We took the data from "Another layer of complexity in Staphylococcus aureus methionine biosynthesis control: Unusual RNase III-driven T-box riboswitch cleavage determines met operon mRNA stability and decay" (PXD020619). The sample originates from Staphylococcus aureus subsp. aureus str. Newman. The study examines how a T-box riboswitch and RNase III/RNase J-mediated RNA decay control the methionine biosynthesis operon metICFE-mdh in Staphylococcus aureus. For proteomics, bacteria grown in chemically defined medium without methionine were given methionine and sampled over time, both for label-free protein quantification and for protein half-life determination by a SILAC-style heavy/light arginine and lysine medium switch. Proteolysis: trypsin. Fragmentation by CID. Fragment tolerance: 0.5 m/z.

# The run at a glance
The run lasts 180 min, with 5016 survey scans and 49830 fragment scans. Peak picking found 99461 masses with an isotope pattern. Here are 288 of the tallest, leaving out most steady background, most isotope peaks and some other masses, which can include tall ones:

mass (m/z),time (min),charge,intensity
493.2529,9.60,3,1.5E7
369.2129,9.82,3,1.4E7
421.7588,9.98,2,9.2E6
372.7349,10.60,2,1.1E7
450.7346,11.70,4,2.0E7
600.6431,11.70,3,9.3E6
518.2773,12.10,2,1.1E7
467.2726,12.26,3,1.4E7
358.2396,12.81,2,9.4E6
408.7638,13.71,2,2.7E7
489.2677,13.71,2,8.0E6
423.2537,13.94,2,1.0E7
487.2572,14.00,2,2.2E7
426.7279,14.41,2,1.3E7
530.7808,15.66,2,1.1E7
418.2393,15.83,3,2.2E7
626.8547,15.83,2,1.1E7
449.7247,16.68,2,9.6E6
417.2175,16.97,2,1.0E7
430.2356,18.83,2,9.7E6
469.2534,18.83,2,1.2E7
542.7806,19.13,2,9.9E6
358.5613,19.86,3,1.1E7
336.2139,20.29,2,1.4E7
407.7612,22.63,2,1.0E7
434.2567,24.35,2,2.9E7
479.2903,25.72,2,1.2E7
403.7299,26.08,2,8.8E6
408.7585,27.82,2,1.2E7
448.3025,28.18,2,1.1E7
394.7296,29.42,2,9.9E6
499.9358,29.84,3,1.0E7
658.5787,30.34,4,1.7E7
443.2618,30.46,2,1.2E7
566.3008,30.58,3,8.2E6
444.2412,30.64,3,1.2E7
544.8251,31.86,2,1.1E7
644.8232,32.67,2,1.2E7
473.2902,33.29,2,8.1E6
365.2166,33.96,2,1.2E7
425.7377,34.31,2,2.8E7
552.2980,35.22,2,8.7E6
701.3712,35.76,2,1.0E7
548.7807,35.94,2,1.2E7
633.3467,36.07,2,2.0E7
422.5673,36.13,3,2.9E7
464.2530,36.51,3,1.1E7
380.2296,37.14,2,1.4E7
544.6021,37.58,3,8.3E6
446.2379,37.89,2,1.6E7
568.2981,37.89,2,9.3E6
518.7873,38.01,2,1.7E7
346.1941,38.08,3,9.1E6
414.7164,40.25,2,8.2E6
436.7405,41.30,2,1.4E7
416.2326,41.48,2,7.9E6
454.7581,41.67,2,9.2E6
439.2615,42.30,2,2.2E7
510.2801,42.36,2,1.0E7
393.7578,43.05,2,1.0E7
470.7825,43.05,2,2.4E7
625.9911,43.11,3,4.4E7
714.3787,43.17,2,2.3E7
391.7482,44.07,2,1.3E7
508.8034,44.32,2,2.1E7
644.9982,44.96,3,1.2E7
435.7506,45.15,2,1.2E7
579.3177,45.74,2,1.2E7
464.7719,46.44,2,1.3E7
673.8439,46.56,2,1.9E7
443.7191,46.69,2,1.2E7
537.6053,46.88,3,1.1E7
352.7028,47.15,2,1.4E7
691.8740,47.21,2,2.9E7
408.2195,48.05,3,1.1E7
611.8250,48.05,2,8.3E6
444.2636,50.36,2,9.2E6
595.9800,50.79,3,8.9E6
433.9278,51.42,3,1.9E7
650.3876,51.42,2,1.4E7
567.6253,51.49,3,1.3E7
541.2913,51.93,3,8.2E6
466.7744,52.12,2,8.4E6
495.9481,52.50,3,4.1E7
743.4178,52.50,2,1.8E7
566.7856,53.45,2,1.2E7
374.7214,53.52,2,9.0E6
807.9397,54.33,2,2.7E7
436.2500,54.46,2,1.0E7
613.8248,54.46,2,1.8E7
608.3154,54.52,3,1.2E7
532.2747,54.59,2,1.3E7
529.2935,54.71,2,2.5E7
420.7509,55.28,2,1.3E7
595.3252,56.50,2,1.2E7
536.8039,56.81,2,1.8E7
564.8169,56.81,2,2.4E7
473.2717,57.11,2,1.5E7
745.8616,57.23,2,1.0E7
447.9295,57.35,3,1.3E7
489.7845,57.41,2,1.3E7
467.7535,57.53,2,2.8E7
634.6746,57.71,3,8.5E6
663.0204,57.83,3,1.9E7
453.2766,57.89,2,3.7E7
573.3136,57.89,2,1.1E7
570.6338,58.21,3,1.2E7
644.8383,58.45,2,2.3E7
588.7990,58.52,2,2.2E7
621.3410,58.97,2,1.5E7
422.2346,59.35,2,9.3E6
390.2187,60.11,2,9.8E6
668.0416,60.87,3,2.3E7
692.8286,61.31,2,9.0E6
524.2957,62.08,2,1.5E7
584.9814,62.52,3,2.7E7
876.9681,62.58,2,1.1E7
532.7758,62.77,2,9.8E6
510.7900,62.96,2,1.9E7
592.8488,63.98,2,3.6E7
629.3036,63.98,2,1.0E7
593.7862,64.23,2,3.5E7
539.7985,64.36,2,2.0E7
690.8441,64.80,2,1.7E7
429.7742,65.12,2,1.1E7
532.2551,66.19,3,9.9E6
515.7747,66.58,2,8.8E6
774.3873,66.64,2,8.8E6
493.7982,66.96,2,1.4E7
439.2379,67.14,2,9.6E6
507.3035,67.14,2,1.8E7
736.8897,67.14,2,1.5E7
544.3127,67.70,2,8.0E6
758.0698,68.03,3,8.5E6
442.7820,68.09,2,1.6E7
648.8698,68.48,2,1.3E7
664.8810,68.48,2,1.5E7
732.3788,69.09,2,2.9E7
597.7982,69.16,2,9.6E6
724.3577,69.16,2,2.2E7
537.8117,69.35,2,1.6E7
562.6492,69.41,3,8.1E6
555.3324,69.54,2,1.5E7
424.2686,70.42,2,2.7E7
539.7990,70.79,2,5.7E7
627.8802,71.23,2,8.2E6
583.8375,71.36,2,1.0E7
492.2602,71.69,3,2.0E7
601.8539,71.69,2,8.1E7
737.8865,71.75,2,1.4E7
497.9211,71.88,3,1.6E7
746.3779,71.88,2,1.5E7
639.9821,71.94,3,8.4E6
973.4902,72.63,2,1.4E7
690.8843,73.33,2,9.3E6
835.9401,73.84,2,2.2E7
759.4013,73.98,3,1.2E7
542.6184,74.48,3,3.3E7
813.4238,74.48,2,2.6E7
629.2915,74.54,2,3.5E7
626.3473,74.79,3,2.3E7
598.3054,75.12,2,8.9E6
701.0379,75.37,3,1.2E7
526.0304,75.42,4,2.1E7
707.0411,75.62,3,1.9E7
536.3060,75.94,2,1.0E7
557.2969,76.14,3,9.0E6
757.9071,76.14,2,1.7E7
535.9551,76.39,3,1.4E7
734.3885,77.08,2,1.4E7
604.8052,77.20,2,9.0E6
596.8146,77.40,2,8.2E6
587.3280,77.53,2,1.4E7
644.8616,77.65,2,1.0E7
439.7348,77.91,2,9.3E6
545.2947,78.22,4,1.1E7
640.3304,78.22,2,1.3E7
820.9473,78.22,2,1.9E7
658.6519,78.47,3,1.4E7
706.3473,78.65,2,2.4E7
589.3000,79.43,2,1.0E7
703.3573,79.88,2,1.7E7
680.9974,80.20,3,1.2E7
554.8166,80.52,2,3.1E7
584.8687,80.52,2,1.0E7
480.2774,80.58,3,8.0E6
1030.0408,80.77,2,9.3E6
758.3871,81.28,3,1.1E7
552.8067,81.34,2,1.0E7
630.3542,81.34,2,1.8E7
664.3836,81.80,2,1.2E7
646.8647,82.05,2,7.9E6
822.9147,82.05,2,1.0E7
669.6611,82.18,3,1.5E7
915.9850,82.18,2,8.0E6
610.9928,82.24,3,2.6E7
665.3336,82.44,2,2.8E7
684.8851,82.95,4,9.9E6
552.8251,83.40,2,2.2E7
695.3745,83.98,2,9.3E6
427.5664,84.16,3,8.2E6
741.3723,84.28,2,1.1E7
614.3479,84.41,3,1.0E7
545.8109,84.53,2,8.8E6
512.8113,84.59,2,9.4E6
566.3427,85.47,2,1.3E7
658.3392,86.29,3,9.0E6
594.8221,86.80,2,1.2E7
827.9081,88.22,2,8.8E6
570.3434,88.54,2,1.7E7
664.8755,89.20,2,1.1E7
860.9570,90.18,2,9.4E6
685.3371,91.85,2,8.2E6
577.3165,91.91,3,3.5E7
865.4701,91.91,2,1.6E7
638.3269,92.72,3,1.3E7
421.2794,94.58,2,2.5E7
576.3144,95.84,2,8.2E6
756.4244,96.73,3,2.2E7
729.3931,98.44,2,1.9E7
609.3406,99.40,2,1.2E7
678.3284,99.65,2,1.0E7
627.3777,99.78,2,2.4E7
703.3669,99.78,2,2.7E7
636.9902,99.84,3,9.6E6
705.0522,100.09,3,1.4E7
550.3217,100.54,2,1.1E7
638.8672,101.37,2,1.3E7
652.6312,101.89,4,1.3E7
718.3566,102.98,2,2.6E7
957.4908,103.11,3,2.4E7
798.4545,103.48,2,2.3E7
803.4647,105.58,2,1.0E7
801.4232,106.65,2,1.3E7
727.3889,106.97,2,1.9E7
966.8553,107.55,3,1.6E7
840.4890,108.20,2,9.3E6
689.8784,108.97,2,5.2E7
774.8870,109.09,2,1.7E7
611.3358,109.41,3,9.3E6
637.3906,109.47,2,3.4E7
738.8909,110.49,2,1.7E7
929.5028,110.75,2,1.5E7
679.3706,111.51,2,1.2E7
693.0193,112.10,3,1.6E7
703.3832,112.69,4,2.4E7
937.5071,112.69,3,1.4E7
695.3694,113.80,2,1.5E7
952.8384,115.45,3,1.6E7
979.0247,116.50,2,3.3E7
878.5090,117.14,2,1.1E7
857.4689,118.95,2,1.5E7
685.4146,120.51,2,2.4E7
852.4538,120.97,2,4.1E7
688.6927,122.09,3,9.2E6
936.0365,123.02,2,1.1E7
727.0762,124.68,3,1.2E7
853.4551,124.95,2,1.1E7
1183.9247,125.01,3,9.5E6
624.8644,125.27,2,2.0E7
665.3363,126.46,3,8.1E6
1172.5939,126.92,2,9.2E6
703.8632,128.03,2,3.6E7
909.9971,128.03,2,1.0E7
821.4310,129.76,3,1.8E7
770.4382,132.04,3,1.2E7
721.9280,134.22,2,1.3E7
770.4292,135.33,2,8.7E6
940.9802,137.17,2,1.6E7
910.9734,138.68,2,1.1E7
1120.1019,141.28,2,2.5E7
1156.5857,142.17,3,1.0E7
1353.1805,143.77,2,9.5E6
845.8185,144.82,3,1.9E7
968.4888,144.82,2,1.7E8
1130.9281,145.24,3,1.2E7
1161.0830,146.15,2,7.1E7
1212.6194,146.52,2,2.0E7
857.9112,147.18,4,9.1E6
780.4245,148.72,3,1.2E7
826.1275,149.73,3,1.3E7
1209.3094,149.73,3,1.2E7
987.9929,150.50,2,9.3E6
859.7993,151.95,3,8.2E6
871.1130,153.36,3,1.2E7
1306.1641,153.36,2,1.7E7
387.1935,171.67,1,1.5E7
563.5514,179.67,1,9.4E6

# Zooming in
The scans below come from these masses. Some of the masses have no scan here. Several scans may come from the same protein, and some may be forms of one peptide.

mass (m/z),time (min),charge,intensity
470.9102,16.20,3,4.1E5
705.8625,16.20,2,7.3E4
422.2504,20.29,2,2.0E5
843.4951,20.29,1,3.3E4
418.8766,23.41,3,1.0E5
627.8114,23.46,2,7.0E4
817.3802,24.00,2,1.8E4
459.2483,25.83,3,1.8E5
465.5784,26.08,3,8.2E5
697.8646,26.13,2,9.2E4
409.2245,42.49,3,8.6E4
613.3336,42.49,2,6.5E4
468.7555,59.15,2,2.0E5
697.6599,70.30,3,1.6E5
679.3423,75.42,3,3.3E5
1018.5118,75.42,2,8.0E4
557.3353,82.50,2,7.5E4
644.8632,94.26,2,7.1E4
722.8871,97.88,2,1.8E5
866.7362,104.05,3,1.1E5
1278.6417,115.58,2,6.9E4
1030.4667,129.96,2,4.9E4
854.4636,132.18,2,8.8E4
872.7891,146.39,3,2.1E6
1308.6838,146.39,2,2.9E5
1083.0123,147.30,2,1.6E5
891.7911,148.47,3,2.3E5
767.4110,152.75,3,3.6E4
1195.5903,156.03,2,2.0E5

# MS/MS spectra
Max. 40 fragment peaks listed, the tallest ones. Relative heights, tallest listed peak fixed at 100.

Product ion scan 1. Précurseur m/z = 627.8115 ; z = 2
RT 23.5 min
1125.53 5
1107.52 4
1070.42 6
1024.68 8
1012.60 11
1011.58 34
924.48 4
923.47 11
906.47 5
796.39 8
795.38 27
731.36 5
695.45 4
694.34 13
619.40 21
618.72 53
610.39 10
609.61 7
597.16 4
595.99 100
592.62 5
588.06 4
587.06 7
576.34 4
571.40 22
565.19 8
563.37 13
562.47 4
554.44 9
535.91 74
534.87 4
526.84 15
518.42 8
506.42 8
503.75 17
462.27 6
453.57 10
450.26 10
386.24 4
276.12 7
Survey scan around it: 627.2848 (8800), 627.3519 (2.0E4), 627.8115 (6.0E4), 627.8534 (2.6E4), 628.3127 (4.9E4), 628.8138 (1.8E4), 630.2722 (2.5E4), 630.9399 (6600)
Possible peptides: {"LAFQTEDM[Oxidation]KR": "99%"}
Source protein: Uncharacterized protein (NWMN_1102, A0A0H3KFX5)
Fragment ions: y_8++ = 535.91, precursor-H2O++ = 618.72, y_6 = 795.38, y_9++ = 571.40, y_8-H2O++ = 526.84, y_5 = 694.34, y_7 = 923.47, y_3 = 450.26, y_4 = 565.19, y_6 13C = 796.39, y_8 = 1070.42, y_7++ = 462.27, y_7-NH3 = 906.47, y_9-H2O++ = 562.47, y_5 13C = 695.45

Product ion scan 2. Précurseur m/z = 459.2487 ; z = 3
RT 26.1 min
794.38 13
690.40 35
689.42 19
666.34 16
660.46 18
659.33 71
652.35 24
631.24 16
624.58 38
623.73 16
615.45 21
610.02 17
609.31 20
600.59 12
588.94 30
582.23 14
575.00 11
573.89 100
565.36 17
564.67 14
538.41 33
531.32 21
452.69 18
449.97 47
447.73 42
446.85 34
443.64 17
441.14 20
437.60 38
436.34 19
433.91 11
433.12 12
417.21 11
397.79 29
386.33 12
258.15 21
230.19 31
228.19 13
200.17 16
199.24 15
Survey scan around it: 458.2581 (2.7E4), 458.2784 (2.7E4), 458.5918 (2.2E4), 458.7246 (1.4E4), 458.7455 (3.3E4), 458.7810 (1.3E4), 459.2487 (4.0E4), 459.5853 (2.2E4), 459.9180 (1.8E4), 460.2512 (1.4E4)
Possible peptides: {"KATPLAYEHFAK": "99%"}
Source protein: Holliday junction branch migration complex subunit RuvB (ruvB, A6QHI3)
Fragment ions: b_8++ = 437.60, y_11++ = 624.58, y_9++ = 538.41, y_10++ = 588.94, y_6++ = 397.79, b_11++ or y_11-H2O++ = 615.45, y_5 = 631.24, b_2 or y_2-H2O = 200.17, b_6 = 582.23, y_6 = 794.38, y_7++ = 433.12

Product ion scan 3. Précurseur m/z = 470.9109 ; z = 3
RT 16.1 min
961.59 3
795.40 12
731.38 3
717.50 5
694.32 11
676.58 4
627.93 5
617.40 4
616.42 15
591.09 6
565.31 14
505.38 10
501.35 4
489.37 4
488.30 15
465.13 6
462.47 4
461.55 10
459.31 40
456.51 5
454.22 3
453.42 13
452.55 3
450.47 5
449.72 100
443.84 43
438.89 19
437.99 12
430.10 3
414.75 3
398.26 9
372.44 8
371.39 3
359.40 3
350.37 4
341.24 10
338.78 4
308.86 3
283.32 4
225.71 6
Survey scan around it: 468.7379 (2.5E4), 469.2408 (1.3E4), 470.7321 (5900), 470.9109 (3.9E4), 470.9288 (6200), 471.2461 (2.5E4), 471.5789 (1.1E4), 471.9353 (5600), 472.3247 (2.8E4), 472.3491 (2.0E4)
Relative to scan 1, this peptide measures about 156.10 Da heavier. The peaks in common include scan 1's y_4, y_5 and y_6.
Possible peptides: {"RLAFQTEDM[Oxidation]KR": "99%"}
Source protein: Uncharacterized protein (NWMN_1102, A0A0H3KFX5)
Fragment ions: b_4 = 488.30, b_5 = 616.42, y_4 = 565.31, y_7-H2O++ = 453.42, y_6 = 795.40, y_5 = 694.32, b_3 = 341.24, y_6++ = 398.26, y_3++ = 225.71, y_10++ = 627.93, b_6 = 717.50, b_6-H2O++ = 350.37, b_5 13C = 617.40, y_5-H2O++ = 338.78, b_4 13C = 489.37, y_4++ = 283.32, b_8 = 961.59, b_7-H2O++ = 414.75, b_6++ = 359.40

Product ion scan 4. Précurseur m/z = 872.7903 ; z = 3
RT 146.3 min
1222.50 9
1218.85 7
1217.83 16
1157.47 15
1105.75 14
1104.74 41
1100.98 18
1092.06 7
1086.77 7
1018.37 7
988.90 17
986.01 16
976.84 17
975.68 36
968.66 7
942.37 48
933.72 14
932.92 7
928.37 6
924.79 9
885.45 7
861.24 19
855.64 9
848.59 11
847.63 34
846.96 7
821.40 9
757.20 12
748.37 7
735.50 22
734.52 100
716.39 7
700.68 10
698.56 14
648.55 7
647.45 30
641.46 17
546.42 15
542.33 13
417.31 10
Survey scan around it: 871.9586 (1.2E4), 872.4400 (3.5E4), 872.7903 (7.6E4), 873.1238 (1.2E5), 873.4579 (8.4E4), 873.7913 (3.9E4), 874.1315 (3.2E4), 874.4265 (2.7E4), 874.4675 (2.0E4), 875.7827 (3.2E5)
Possible peptides: {"VKNGLEPTEVANFLEQLSTEIER": "99%"}
Source protein: Uncharacterized protein (NWMN_1102, A0A0H3KFX5)
Fragment ions: y_6 = 734.52, b_17++ = 942.37, y_9 = 1104.74, y_8 = 975.68, y_7 = 847.63, y_5 = 647.45, y_6 13C = 735.50, b_20++ or y_19-H2O++ = 1100.98, y_17++ = 988.90, y_8 13C = 976.84, b_6 = 641.46, y_10 = 1217.83, b_18++ = 986.01, b_21++ = 1157.47, y_4 = 546.42, y_9 13C = 1105.75, b_14++ = 757.20, y_7 13C = 848.59, y_3 = 417.31, b_13++ = 700.68, y_6-H2O = 716.39, b_9 = 968.66, y_9-H2O = 1086.77, y_10 13C = 1218.85, b_16++ = 885.45, y_5 13C = 648.55

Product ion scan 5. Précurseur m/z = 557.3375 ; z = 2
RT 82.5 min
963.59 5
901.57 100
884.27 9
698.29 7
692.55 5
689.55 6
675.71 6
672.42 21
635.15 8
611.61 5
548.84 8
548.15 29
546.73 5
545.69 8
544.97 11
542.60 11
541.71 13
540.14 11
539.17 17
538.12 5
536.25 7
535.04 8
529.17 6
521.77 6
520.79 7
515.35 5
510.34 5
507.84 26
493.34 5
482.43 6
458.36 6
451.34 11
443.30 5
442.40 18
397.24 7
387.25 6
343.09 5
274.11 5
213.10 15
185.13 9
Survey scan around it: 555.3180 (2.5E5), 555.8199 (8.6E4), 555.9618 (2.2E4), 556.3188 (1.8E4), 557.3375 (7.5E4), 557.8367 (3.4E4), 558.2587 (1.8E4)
Possible peptides: no peptide assigned

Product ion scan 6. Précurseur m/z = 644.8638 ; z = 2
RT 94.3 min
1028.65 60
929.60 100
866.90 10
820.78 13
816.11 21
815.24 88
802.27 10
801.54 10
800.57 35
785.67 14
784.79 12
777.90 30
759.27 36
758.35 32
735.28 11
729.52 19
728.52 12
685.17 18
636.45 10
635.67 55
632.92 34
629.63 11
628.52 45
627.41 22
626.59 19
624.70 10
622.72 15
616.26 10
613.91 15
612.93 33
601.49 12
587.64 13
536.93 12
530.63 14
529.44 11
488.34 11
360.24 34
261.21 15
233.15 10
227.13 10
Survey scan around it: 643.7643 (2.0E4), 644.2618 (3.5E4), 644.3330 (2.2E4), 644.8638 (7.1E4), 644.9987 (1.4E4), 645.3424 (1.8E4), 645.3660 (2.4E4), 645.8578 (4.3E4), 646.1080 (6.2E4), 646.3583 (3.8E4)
Possible peptides: {"M[Oxidation]LVEAQLDLLK": "99%"}
Source protein: Uncharacterized protein (NWMN_1102, A0A0H3KFX5)
Fragment ions: y_8 = 929.60, y_9 = 1028.65, precursor-H2O++ = 635.67, y_7 = 800.57, b_3 = 360.24, y_6 = 729.52, b_2 = 261.21, y_5 = 601.49, y_4 = 488.34, a_2 = 233.15

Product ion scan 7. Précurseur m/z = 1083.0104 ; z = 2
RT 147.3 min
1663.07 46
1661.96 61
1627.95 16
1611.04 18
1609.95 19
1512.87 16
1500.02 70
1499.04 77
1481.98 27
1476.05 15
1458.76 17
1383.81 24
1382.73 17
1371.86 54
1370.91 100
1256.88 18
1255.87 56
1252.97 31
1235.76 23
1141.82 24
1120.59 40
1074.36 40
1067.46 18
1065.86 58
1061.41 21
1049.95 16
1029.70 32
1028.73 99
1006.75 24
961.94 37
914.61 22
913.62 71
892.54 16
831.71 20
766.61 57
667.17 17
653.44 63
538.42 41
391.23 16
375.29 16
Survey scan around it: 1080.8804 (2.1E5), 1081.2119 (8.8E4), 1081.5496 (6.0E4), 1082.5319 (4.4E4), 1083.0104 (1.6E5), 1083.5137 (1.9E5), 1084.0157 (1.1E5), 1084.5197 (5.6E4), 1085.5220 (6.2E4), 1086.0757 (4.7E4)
Possible peptides: {"QDFLYQDNLDFIDYLSR": "99%"}
Source protein: S-formylglutathione hydrolase (estA, A0A0H3KFB7)
Fragment ions: y_11 = 1370.91, y_8 = 1028.73, y_12 = 1499.04, y_7 = 913.62, y_12 13C = 1500.02, y_5 = 653.44, y_13 = 1661.96, y_6 = 766.61, y_10 = 1255.87, y_11 13C = 1371.86, y_13 13C = 1663.07, y_4 = 538.42, precursor-H2O++ = 1074.36, y_15++ = 961.94, y_8 13C = 1029.70, y_12-NH3 = 1481.98, y_9 = 1141.82, b_8-H2O = 1006.75, b_10-NH3 = 1235.76, y_7 13C = 914.61, y_13++ = 831.71, b_13-H2O = 1609.95, y_10 13C = 1256.88, b_13-H2O 13C = 1611.04, b_11-NH3 = 1382.73, y_3 = 375.29, b_12 = 1512.87, b_7-H2O = 892.54, b_3 = 391.23, b_13 = 1627.95

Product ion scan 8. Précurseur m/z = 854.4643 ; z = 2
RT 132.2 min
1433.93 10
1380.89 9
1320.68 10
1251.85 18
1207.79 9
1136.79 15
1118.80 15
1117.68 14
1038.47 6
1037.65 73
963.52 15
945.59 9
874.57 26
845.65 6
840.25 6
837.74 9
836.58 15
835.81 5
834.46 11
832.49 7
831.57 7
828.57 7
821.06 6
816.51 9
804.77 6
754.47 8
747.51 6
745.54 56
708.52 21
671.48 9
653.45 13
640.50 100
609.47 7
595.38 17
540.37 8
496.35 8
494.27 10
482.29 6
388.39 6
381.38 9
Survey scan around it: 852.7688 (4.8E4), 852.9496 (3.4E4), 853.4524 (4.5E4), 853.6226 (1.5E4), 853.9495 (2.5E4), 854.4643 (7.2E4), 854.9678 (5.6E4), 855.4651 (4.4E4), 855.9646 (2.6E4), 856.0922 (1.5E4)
Possible peptides: {"ITIEDVYEPFLIQK": "99%"}
Source protein: Holliday junction branch migration complex subunit RuvB (ruvB, A6QHI3)
Fragment ions: y_8 = 1037.65, y_6 = 745.54, y_7 = 874.57, y_10 = 1251.85, y_9 = 1136.79, b_8 = 963.52, y_9-H2O = 1118.80, b_6-H2O = 653.45, b_7 = 834.46, b_12 = 1433.93, b_11 = 1320.68, b_8-H2O = 945.59, b_7-H2O = 816.51, b_10 = 1207.79, y_11 = 1380.89, b_6 = 671.48, y_8 13C = 1038.47, precursor-H2O++ = 845.65, y_12++ = 747.51, y_3 = 388.39

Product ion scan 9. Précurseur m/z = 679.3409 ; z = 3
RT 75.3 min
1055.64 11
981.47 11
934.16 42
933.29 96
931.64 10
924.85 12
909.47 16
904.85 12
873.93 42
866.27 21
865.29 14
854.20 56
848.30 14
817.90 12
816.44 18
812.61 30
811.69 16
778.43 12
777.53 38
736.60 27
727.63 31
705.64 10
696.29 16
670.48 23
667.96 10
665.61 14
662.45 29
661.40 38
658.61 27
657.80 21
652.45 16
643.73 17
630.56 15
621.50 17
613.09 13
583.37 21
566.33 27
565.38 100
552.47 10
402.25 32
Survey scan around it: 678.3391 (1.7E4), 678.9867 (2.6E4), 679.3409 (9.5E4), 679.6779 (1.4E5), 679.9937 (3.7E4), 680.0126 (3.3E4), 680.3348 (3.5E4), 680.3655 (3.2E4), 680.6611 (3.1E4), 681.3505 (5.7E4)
Possible peptides: {"SNKPGVLDDEGM[Oxidation]VLYLNR": "85%", "SNKPGVIDDEGM[Oxidation]VLYLNR": "15%"}
Source protein: Staphylococcal tandem lipoprotein (lpl9nm, A0A0H3K710)
Fragment ions for the leading candidate: y_4 = 565.38, y_15++ = 854.20, y_5-NH3 = 661.40, y_6 = 777.53, y_3 = 402.25, y_12++ = 727.63, b_14++ = 736.60, b_6 = 583.37, b_12-H2O++ = 621.50, b_12++ = 630.56, y_6 13C = 778.43, b_15++ = 817.90, b_10 = 1055.64, y_8 = 981.47, b_17++ = 931.64

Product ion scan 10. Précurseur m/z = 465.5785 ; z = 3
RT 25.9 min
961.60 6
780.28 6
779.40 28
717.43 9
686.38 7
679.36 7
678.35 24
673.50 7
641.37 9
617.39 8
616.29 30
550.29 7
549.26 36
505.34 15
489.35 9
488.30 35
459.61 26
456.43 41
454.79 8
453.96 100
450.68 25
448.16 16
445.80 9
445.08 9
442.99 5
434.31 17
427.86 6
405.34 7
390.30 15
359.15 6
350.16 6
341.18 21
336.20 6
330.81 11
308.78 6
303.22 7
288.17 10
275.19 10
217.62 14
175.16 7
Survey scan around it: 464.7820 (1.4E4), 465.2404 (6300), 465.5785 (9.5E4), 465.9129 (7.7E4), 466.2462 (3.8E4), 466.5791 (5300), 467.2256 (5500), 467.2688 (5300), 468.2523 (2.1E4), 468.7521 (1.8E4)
Against scan 3, this peptide measures about 16.00 Da lighter. Shared peaks include that scan's b_3, b_4, b_5, b_6, b_6++ and b_8. Shifted by that mass, divided by the ion's charge: that scan's y_3++ to 217.62, y_4 to 549.26, y_4++ to 275.19, y_5 to 678.35, y_6 to 779.40.
Possible peptides: {"RLAFQTEDMKR": "99%"}
Source protein: Uncharacterized protein (NWMN_1102, A0A0H3KFX5)
Fragment ions: y_7++ = 453.96, y_4 = 549.26, b_4 = 488.30, b_5 = 616.29, y_6 = 779.40, precursor-H2O+++ = 459.61, y_5 = 678.35, b_3 = 341.18, y_3 = 434.31, y_6++ = 390.30, y_3++ = 217.62, y_5-H2O++ = 330.81, y_4++ = 275.19, b_6 = 717.43, b_4 13C = 489.35, b_5 13C = 617.39, y_5 13C = 679.36, y_4 13C = 550.29, y_2 = 303.22, y_1 = 175.16, b_6-H2O++ = 350.16, b_8 = 961.60, b_6++ = 359.15, y_6 13C = 780.28, b_5++ = 308.78

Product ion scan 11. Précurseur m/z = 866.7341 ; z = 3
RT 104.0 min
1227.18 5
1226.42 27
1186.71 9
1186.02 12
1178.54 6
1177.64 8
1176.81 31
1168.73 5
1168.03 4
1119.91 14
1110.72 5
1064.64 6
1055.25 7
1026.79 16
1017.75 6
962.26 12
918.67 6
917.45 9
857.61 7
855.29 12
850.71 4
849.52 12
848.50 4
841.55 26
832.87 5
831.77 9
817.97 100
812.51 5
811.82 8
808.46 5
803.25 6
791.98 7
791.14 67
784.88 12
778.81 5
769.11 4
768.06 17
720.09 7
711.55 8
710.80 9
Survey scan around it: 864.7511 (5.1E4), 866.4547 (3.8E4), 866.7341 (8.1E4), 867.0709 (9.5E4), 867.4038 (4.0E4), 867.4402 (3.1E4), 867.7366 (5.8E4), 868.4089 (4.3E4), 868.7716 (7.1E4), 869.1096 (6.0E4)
Possible peptides: {"DKGQETTLRDYLNFGPSEGENVE": "99%"}
Source protein: Staphylococcal tandem lipoprotein (lpl9nm, A0A0H3K710)
Fragment ions: b_22+++ = 817.97, b_21++ = 1176.81, b_22++ = 1226.42, b_14++ = 841.55, b_13++ = 768.06, b_18++ = 1026.79, b_20++ = 1119.91, b_21+++ = 784.88, b_17++ = 962.26, y_9 = 917.45, b_12++ = 710.80, b_19++ = 1055.25, y_10 = 1064.64

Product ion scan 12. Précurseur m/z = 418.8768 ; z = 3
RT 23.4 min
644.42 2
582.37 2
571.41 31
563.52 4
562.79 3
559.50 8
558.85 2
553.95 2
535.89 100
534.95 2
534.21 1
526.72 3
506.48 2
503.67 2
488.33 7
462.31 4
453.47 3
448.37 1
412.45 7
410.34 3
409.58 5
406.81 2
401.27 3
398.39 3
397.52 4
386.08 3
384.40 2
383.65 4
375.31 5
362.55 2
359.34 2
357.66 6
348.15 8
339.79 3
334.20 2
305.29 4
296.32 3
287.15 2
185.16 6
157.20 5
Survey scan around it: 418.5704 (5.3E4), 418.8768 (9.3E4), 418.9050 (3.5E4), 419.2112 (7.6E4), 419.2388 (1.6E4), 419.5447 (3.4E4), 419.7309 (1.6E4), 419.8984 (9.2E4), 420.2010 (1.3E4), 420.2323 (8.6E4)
Same neutral mass as scan 1, in a different charge state and at about the same time. The peaks in common include that scan's y_7++, y_8++ and y_9++.
Possible peptides: {"LAFQTEDM[Oxidation]KR": "99%"}
Source protein: Uncharacterized protein (NWMN_1102, A0A0H3KFX5)
Fragment ions: y_8++ = 535.89, y_9++ = 571.41, b_2 = 185.16, y_7++ = 462.31

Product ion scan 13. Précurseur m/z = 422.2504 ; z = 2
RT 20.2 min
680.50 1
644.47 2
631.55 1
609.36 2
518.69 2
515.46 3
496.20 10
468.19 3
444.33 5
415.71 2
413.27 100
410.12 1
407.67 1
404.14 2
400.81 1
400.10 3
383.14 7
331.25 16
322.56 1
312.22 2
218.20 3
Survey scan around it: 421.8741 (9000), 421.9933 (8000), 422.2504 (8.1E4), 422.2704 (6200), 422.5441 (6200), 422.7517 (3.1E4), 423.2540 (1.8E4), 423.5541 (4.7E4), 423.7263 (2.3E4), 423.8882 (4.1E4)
Possible peptides: {"QAEAIIAK": "99%"}
Source protein: Uncharacterized protein (NWMN_1102, A0A0H3KFX5)
Fragment ions: precursor-H2O++ = 413.27, y_3 = 331.25, b_5-NH3 = 496.20, b_4-NH3 = 383.14, y_4 = 444.33, b_4 = 400.10, y_2 = 218.20, y_5 = 515.46, b_6-NH3 = 609.36

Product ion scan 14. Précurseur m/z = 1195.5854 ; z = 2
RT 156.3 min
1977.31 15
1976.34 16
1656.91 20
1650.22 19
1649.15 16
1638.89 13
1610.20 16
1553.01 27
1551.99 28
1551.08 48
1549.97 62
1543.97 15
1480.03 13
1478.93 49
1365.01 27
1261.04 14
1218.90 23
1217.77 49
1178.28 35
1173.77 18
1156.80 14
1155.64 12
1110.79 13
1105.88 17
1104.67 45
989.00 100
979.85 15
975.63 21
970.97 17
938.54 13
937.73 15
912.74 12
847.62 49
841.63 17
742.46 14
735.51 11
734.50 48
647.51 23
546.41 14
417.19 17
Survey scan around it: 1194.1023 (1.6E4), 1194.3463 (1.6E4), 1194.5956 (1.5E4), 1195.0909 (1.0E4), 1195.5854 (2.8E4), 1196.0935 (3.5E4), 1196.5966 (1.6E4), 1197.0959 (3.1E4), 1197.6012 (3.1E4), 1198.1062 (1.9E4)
Compared with scan 4, this peptide measures about 226.19 Da lighter. The peaks in common include scan 4's y_4, y_5, y_6, y_7, y_8, y_9 and y_10. Shifted by that mass: that scan's b_9 to 742.46 (b_7 here).
Possible peptides: {"N[Deamidated]GLEPTEVANFLEQLSTEIER": "70%"}
Source protein: Uncharacterized protein (NWMN_1102, A0A0H3KFX5), if the peptide is right
Fragment ions: y_13 = 1549.97, y_12 = 1478.93, y_10 = 1217.77, y_7 = 847.62, y_6 = 734.50, y_13 13C = 1551.08, y_9 = 1104.67, y_11 = 1365.01, y_5 = 647.51, y_10 13C = 1218.90, y_8 = 975.63, b_15 = 1656.91, y_14 13C = 1650.22, b_11 = 1173.77, b_8 = 841.63, y_17 = 1976.34, y_14 = 1649.15, y_17-H2O++ = 979.85, y_17 13C = 1977.31, b_14 = 1543.97, y_4 = 546.41, b_7 = 742.46, y_12 13C = 1480.03, b_15-H2O = 1638.89, b_11-H2O = 1155.64, b_9 = 912.74, y_6 13C = 735.51

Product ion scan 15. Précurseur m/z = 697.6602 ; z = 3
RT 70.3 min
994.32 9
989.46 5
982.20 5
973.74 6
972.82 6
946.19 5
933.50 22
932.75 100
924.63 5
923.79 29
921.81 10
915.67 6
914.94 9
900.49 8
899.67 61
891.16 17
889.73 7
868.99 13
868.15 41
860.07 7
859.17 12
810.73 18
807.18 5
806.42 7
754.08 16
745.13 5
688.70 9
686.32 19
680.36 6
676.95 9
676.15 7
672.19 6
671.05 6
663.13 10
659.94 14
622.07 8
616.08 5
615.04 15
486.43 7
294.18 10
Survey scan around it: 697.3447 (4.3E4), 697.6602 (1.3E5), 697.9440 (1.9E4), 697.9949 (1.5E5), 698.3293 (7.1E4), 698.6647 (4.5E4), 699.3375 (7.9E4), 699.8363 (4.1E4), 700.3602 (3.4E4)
Possible peptides: {"NLEDLYDKEGYRDGEFK": "99%"}
Source protein: Staphylococcal tandem lipoprotein (lpl9nm, A0A0H3K710) (or a close relative)
Fragment ions: y_15++ = 932.75, b_15++ = 899.67, y_14++ = 868.15, y_13++ = 810.73, y_12++ = 754.08, y_10++ = 615.04, y_16+++ = 659.94, y_2 = 294.18, y_15+++ = 622.07, y_8++ = 486.43, b_13++ = 806.42, b_16++ = 972.82, b_11++ = 671.05

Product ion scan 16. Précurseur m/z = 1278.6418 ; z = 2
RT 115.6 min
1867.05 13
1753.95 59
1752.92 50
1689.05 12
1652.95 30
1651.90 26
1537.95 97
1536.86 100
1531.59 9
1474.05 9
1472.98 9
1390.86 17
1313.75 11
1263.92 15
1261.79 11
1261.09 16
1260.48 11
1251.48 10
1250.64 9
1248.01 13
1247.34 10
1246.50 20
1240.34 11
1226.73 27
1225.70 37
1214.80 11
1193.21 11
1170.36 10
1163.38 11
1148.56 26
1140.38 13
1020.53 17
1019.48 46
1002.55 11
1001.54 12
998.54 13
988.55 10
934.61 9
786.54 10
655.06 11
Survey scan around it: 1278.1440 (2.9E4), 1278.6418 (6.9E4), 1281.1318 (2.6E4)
Possible peptides: {"FISNNNITDPTLNLAM[Oxidation]EEYVLK at M+1": "85%"}
Source protein: Lipoate--protein ligase 1 (SAV1028, A0A0H3JR16)
Fragment ions: y_13 = 1536.86, y_13 13C = 1537.95, y_15 13C = 1753.95, y_15 = 1752.92, b_9 = 1019.48, y_10 = 1225.70, y_14 13C = 1652.95, y_10 13C = 1226.73, y_20++ = 1148.56, y_14 = 1651.90, b_9 13C = 1020.53, y_8 = 998.54, b_9-H2O = 1001.54, b_12-NH3 = 1313.75, b_7-NH3 = 786.54

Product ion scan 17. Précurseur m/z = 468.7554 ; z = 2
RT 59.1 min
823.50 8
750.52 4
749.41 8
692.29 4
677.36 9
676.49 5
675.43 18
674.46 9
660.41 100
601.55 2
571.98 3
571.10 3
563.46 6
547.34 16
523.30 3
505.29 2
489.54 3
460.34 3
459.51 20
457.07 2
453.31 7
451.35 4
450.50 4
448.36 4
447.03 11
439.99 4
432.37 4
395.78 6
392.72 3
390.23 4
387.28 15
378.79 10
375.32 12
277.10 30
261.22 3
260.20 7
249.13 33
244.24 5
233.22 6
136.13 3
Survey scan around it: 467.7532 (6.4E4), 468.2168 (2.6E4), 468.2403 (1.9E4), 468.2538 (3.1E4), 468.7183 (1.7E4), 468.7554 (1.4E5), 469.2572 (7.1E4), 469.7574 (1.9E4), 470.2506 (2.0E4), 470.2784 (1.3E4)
Possible peptides: {"LYIDGDIK": "99%"}
Source protein: Staphylococcal tandem lipoprotein (lpl9nm, A0A0H3K710)
Fragment ions: y_6 = 660.41, a_2 = 249.13, b_2 = 277.10, precursor-H2O++ = 459.51, y_5 = 547.34, y_3 = 375.32, b_6 = 677.36, y_7 = 823.50, y_2 = 260.20, b_3 = 390.23, y_4 = 432.37, Imm-Y = 136.13, b_4 = 505.29

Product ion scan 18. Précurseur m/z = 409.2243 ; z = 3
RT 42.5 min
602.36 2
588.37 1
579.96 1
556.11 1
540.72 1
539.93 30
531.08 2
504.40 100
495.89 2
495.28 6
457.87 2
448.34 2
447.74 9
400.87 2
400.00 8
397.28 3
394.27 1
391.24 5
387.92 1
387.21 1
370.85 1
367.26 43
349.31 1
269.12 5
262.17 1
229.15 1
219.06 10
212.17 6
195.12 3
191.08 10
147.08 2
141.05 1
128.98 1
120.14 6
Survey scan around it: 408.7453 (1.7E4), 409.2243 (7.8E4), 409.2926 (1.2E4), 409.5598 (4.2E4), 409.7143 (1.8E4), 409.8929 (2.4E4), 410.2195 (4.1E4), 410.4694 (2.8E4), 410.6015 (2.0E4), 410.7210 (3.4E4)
Possible peptides: {"FALTQGDKFAK": "99%"}
Source protein: S-formylglutathione hydrolase (estA, A0A0H3KFB7)
Fragment ions: y_9++ = 504.40, b_7++ = 367.26, y_10++ = 539.93, a_2 = 191.08, b_2 = 219.06, y_8++ = 447.74, y_9-H2O++ = 495.28, y_7++ = 397.28

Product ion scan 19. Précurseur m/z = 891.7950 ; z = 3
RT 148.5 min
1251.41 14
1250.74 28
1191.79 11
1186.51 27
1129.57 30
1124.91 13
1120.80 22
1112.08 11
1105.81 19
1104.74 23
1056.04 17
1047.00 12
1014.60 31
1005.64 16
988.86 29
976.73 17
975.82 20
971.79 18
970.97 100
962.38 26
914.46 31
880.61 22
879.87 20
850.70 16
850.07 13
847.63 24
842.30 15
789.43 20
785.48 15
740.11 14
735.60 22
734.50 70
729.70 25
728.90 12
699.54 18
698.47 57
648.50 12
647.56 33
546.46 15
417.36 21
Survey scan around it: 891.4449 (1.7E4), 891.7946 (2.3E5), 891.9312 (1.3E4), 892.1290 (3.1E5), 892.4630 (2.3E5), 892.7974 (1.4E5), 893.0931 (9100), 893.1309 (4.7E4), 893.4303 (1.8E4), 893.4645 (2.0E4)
Possible peptides: {"[Carbamidomethyl]-VKNGLEPTEVANFLEQLSTEIER": "50%", "VK[Carbamidomethyl]NGLEPTEVANFLEQLSTEIER": "10%", "VKNGLE[Carbamidomethyl]PTEVANFLEQLSTEIER": "5%"}
Source protein: Uncharacterized protein (NWMN_1102, A0A0H3KFX5), if the peptide is right
Fragment ions for the leading candidate: b_17++ = 970.97, y_6 = 734.50, b_6 = 698.47, y_5 = 647.56, b_16++ = 914.46, y_17++ = 988.86, y_7 = 847.63, y_9 = 1104.74, y_6 13C = 735.60, y_15-H2O++ = 880.61, y_3 = 417.36, y_9 13C = 1105.81, b_6 13C = 699.54, b_14++ = 785.48, y_4 = 546.46, y_12++ = 740.11, b_15++ = 850.07, b_13++ = 728.90, y_5 13C = 648.50

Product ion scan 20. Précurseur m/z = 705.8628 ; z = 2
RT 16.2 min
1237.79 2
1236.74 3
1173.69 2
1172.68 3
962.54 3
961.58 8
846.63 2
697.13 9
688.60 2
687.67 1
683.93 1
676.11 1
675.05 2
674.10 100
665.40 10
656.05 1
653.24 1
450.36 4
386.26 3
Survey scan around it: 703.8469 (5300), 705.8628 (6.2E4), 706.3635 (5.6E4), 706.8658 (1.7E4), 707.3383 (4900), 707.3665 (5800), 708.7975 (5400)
Possible peptides: {"RLAFQTEDM[Oxidation]KR": "90%"}
Source protein: Uncharacterized protein (NWMN_1102, A0A0H3KFX5)
Fragment ions: precursor-H2O++ = 697.13, b_8 = 961.58, y_3 = 450.36, b_8 13C = 962.54, b_7 = 846.63

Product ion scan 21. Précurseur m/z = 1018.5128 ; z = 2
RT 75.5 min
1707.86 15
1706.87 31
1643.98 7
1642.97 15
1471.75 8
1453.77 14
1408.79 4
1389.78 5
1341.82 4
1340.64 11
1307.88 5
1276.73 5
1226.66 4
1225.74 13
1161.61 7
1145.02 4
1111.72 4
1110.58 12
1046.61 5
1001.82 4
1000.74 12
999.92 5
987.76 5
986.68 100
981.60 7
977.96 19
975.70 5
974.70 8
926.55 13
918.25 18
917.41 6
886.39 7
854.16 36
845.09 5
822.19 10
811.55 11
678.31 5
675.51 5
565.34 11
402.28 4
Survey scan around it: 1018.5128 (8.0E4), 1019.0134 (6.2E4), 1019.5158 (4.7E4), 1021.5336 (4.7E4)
Same neutral mass as scan 9, in a different charge state and at about the same time. Recurring here: scan 9's y_3, y_8 and y_15++.
Possible peptides: {"SNKPGVLDDEGM[Oxidation]VLYLNR": "85%", "SNKPGVIDDEGM[Oxidation]VLYLNR": "15%"}
Source protein: Staphylococcal tandem lipoprotein (lpl9nm, A0A0H3K710)
Fragment ions for the leading candidate: y_15++ = 854.16, y_15 = 1706.87, y_16++ = 918.25, y_15 13C = 1707.86, y_12 = 1453.77, y_10 = 1225.74, b_9 = 926.55, y_9 = 1110.58, y_11 = 1340.64, y_4 or b_6-H2O = 565.34, b_8 = 811.55, b_14 = 1471.75, y_8 = 981.60, y_15-H2O++ = 845.09, y_11 13C = 1341.82, y_3 = 402.28, y_10 13C = 1226.66, y_9 13C = 1111.72

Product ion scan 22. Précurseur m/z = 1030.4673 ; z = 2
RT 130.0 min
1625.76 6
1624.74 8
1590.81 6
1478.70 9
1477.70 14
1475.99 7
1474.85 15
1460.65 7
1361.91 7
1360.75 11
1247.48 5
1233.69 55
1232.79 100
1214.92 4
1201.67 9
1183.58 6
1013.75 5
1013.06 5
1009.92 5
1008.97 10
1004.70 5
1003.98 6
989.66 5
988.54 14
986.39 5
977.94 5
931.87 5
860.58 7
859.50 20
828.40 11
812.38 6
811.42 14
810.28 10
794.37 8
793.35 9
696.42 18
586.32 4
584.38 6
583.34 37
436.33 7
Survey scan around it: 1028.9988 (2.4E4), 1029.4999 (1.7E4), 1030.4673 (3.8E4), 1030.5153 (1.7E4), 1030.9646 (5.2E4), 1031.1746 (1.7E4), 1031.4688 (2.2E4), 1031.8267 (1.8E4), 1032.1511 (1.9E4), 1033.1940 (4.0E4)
Possible peptides: {"YGYSDNQPFEYIFFNR": "99%"}
Source protein: Phage integrase (A0A0C6EGD1)
Fragment ions: y_9 = 1232.79, y_9 13C = 1233.69, y_4 = 583.34, y_6 = 859.50, y_5 = 696.42, y_11 = 1474.85, b_7-NH3 = 811.42, b_12 = 1477.70, y_7 = 988.54, y_10 = 1360.75, b_7 = 828.40, b_7-H2O = 810.28, b_12 13C = 1478.70, b_10 = 1201.67, b_13 = 1624.74, y_11 13C = 1475.99, y_3 = 436.33, y_6 13C = 860.58, b_12-NH3 = 1460.65, y_10 13C = 1361.91, b_10-H2O = 1183.58, y_4 13C = 584.38, b_13 13C = 1625.76, b_7-NH3 13C = 812.38, y_7 13C = 989.66, b_5 = 586.32

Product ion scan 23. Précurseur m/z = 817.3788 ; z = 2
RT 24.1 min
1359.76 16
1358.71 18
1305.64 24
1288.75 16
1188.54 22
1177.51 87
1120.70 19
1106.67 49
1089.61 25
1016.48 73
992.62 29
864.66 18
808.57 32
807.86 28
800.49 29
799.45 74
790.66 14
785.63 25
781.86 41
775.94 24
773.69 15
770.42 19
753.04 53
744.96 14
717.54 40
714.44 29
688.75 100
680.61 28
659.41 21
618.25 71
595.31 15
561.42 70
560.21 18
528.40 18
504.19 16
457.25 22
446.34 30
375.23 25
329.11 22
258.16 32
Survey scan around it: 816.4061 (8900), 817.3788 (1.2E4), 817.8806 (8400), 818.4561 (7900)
Possible peptides: {"[Carbamidomethyl]-AEAQANQM[Oxidation]VGDAVEK": "60%", "AE[Carbamidomethyl]AQANQM[Oxidation]VGDAVEK": "15%"}
Source protein: Uncharacterized protein (NWMN_1102, A0A0H3KFX5), if the peptide is right
Fragment ions for the leading candidate: y_13++ = 688.75, y_11 = 1177.51, b_9 = 1016.48, y_6 = 618.25, y_5 = 561.42, y_10 = 1106.67, y_7 = 717.54, b_2 = 258.16, precursor-H2O++ = 808.57, y_4 = 446.34, y_9 = 992.62, y_10-NH3 = 1089.61, y_3 = 375.23, y_12 = 1305.64, b_11 = 1188.54, b_3 = 329.11, b_4 = 457.25, b_7 = 770.42, b_5 = 528.40, y_8 = 864.66, b_13 = 1358.71, y_12-NH3 = 1288.75, b_13 13C = 1359.76

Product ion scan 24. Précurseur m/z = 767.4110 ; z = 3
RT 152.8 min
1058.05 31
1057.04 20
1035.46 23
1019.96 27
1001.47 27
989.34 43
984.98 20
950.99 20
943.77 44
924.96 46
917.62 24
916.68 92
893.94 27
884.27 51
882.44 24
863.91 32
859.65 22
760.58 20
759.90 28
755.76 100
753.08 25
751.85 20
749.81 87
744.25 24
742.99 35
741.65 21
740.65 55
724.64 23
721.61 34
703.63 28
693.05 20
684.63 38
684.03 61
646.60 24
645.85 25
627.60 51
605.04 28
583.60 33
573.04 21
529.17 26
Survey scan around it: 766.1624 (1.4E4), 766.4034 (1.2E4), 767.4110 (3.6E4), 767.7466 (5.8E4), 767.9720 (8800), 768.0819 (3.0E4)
Possible peptides: {"[Carbamidomethyl]-FTEPIVQALQSLGVNAELTGR": "35%"}
Source protein: Lipoate--protein ligase 1 (SAV1028, A0A0H3JR16), if the peptide is right
Fragment ions: b_12-H2O++ = 684.03, b_13++ = 721.61, b_16++ = 863.91, b_6 = 744.25, b_19++ = 1035.46, b_12++ = 693.05

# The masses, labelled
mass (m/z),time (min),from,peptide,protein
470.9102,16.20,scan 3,RLAFQTEDM[Oxidation]KR,Uncharacterized protein (A0A0H3KFX5)
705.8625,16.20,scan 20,RLAFQTEDM[Oxidation]KR,Uncharacterized protein (A0A0H3KFX5)
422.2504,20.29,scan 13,QAEAIIAK,Uncharacterized protein (A0A0H3KFX5)
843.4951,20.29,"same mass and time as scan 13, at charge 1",QAEAIIAK,Uncharacterized protein (A0A0H3KFX5)
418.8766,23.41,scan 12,LAFQTEDM[Oxidation]KR,Uncharacterized protein (A0A0H3KFX5)
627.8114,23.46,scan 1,LAFQTEDM[Oxidation]KR,Uncharacterized protein (A0A0H3KFX5)
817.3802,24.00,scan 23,[Carbamidomethyl]-AEAQANQM[Oxidation]VGDAVEK (uncertain),"Uncharacterized protein (A0A0H3KFX5), if the peptide is right"
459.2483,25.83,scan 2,KATPLAYEHFAK,ruvB
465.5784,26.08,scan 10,RLAFQTEDMKR,Uncharacterized protein (A0A0H3KFX5)
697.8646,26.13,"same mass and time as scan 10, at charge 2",RLAFQTEDMKR,Uncharacterized protein (A0A0H3KFX5)
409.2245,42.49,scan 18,FALTQGDKFAK,estA
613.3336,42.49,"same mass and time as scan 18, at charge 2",FALTQGDKFAK,estA
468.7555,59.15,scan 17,LYIDGDIK,lpl9nm
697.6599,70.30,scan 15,NLEDLYDKEGYRDGEFK,lpl9nm (or a close relative)
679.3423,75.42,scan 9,SNKPGVLDDEGM[Oxidation]VLYLNR,lpl9nm
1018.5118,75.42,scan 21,SNKPGVLDDEGM[Oxidation]VLYLNR,lpl9nm
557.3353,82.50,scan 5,unlabelled,-
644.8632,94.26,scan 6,M[Oxidation]LVEAQLDLLK,Uncharacterized protein (A0A0H3KFX5)
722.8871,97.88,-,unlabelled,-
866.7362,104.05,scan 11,DKGQETTLRDYLNFGPSEGENVE,lpl9nm
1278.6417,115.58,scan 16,FISNNNITDPTLNLAM[Oxidation]EEYVLK at M+1,SAV1028
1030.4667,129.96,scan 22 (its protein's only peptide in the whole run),YGYSDNQPFEYIFFNR,Phage integrase (A0A0C6EGD1) (rests on one peptide)
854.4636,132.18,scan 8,ITIEDVYEPFLIQK,ruvB
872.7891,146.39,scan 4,VKNGLEPTEVANFLEQLSTEIER,Uncharacterized protein (A0A0H3KFX5)
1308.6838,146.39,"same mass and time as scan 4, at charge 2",VKNGLEPTEVANFLEQLSTEIER,Uncharacterized protein (A0A0H3KFX5)
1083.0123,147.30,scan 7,QDFLYQDNLDFIDYLSR,estA
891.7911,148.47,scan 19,[Carbamidomethyl]-VKNGLEPTEVANFLEQLSTEIER (only a guess),"Uncharacterized protein (A0A0H3KFX5), if the peptide is right"
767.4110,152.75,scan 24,[Carbamidomethyl]-FTEPIVQALQSLGVNAELTGR (only a guess),"SAV1028, if the peptide is right"
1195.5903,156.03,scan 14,N[Deamidated]GLEPTEVANFLEQLSTEIER (uncertain),"Uncharacterized protein (A0A0H3KFX5), if the peptide is right"

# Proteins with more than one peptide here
- Scans 1, 3, 4, 6, 10, 12, 13 and 20: 5 peptides of Uncharacterized protein (NWMN_1102, A0A0H3KFX5). These scans cover residues 16-38, 88-95, 113-123 and 134-144 of its 205 residues. Scans 14, 19 and 23 may belong here too.
- Scans 2 and 8: 2 peptides of Holliday junction branch migration complex subunit RuvB (ruvB, A6QHI3). These scans cover residues 293-306 and 317-328 of its 334 residues.
- Scans 7 and 18: 2 peptides of S-formylglutathione hydrolase (estA, A0A0H3KFB7). These scans cover residues 130-140 and 204-220 of its 253 residues.
- Scans 9, 11, 15, 17 and 21: 4 peptides of Staphylococcal tandem lipoprotein (lpl9nm, A0A0H3K710). These scans cover residues 61-77, 93-110, 225-232 and 248-270 of its 270 residues. 1 of the peptides could also come from a close relative.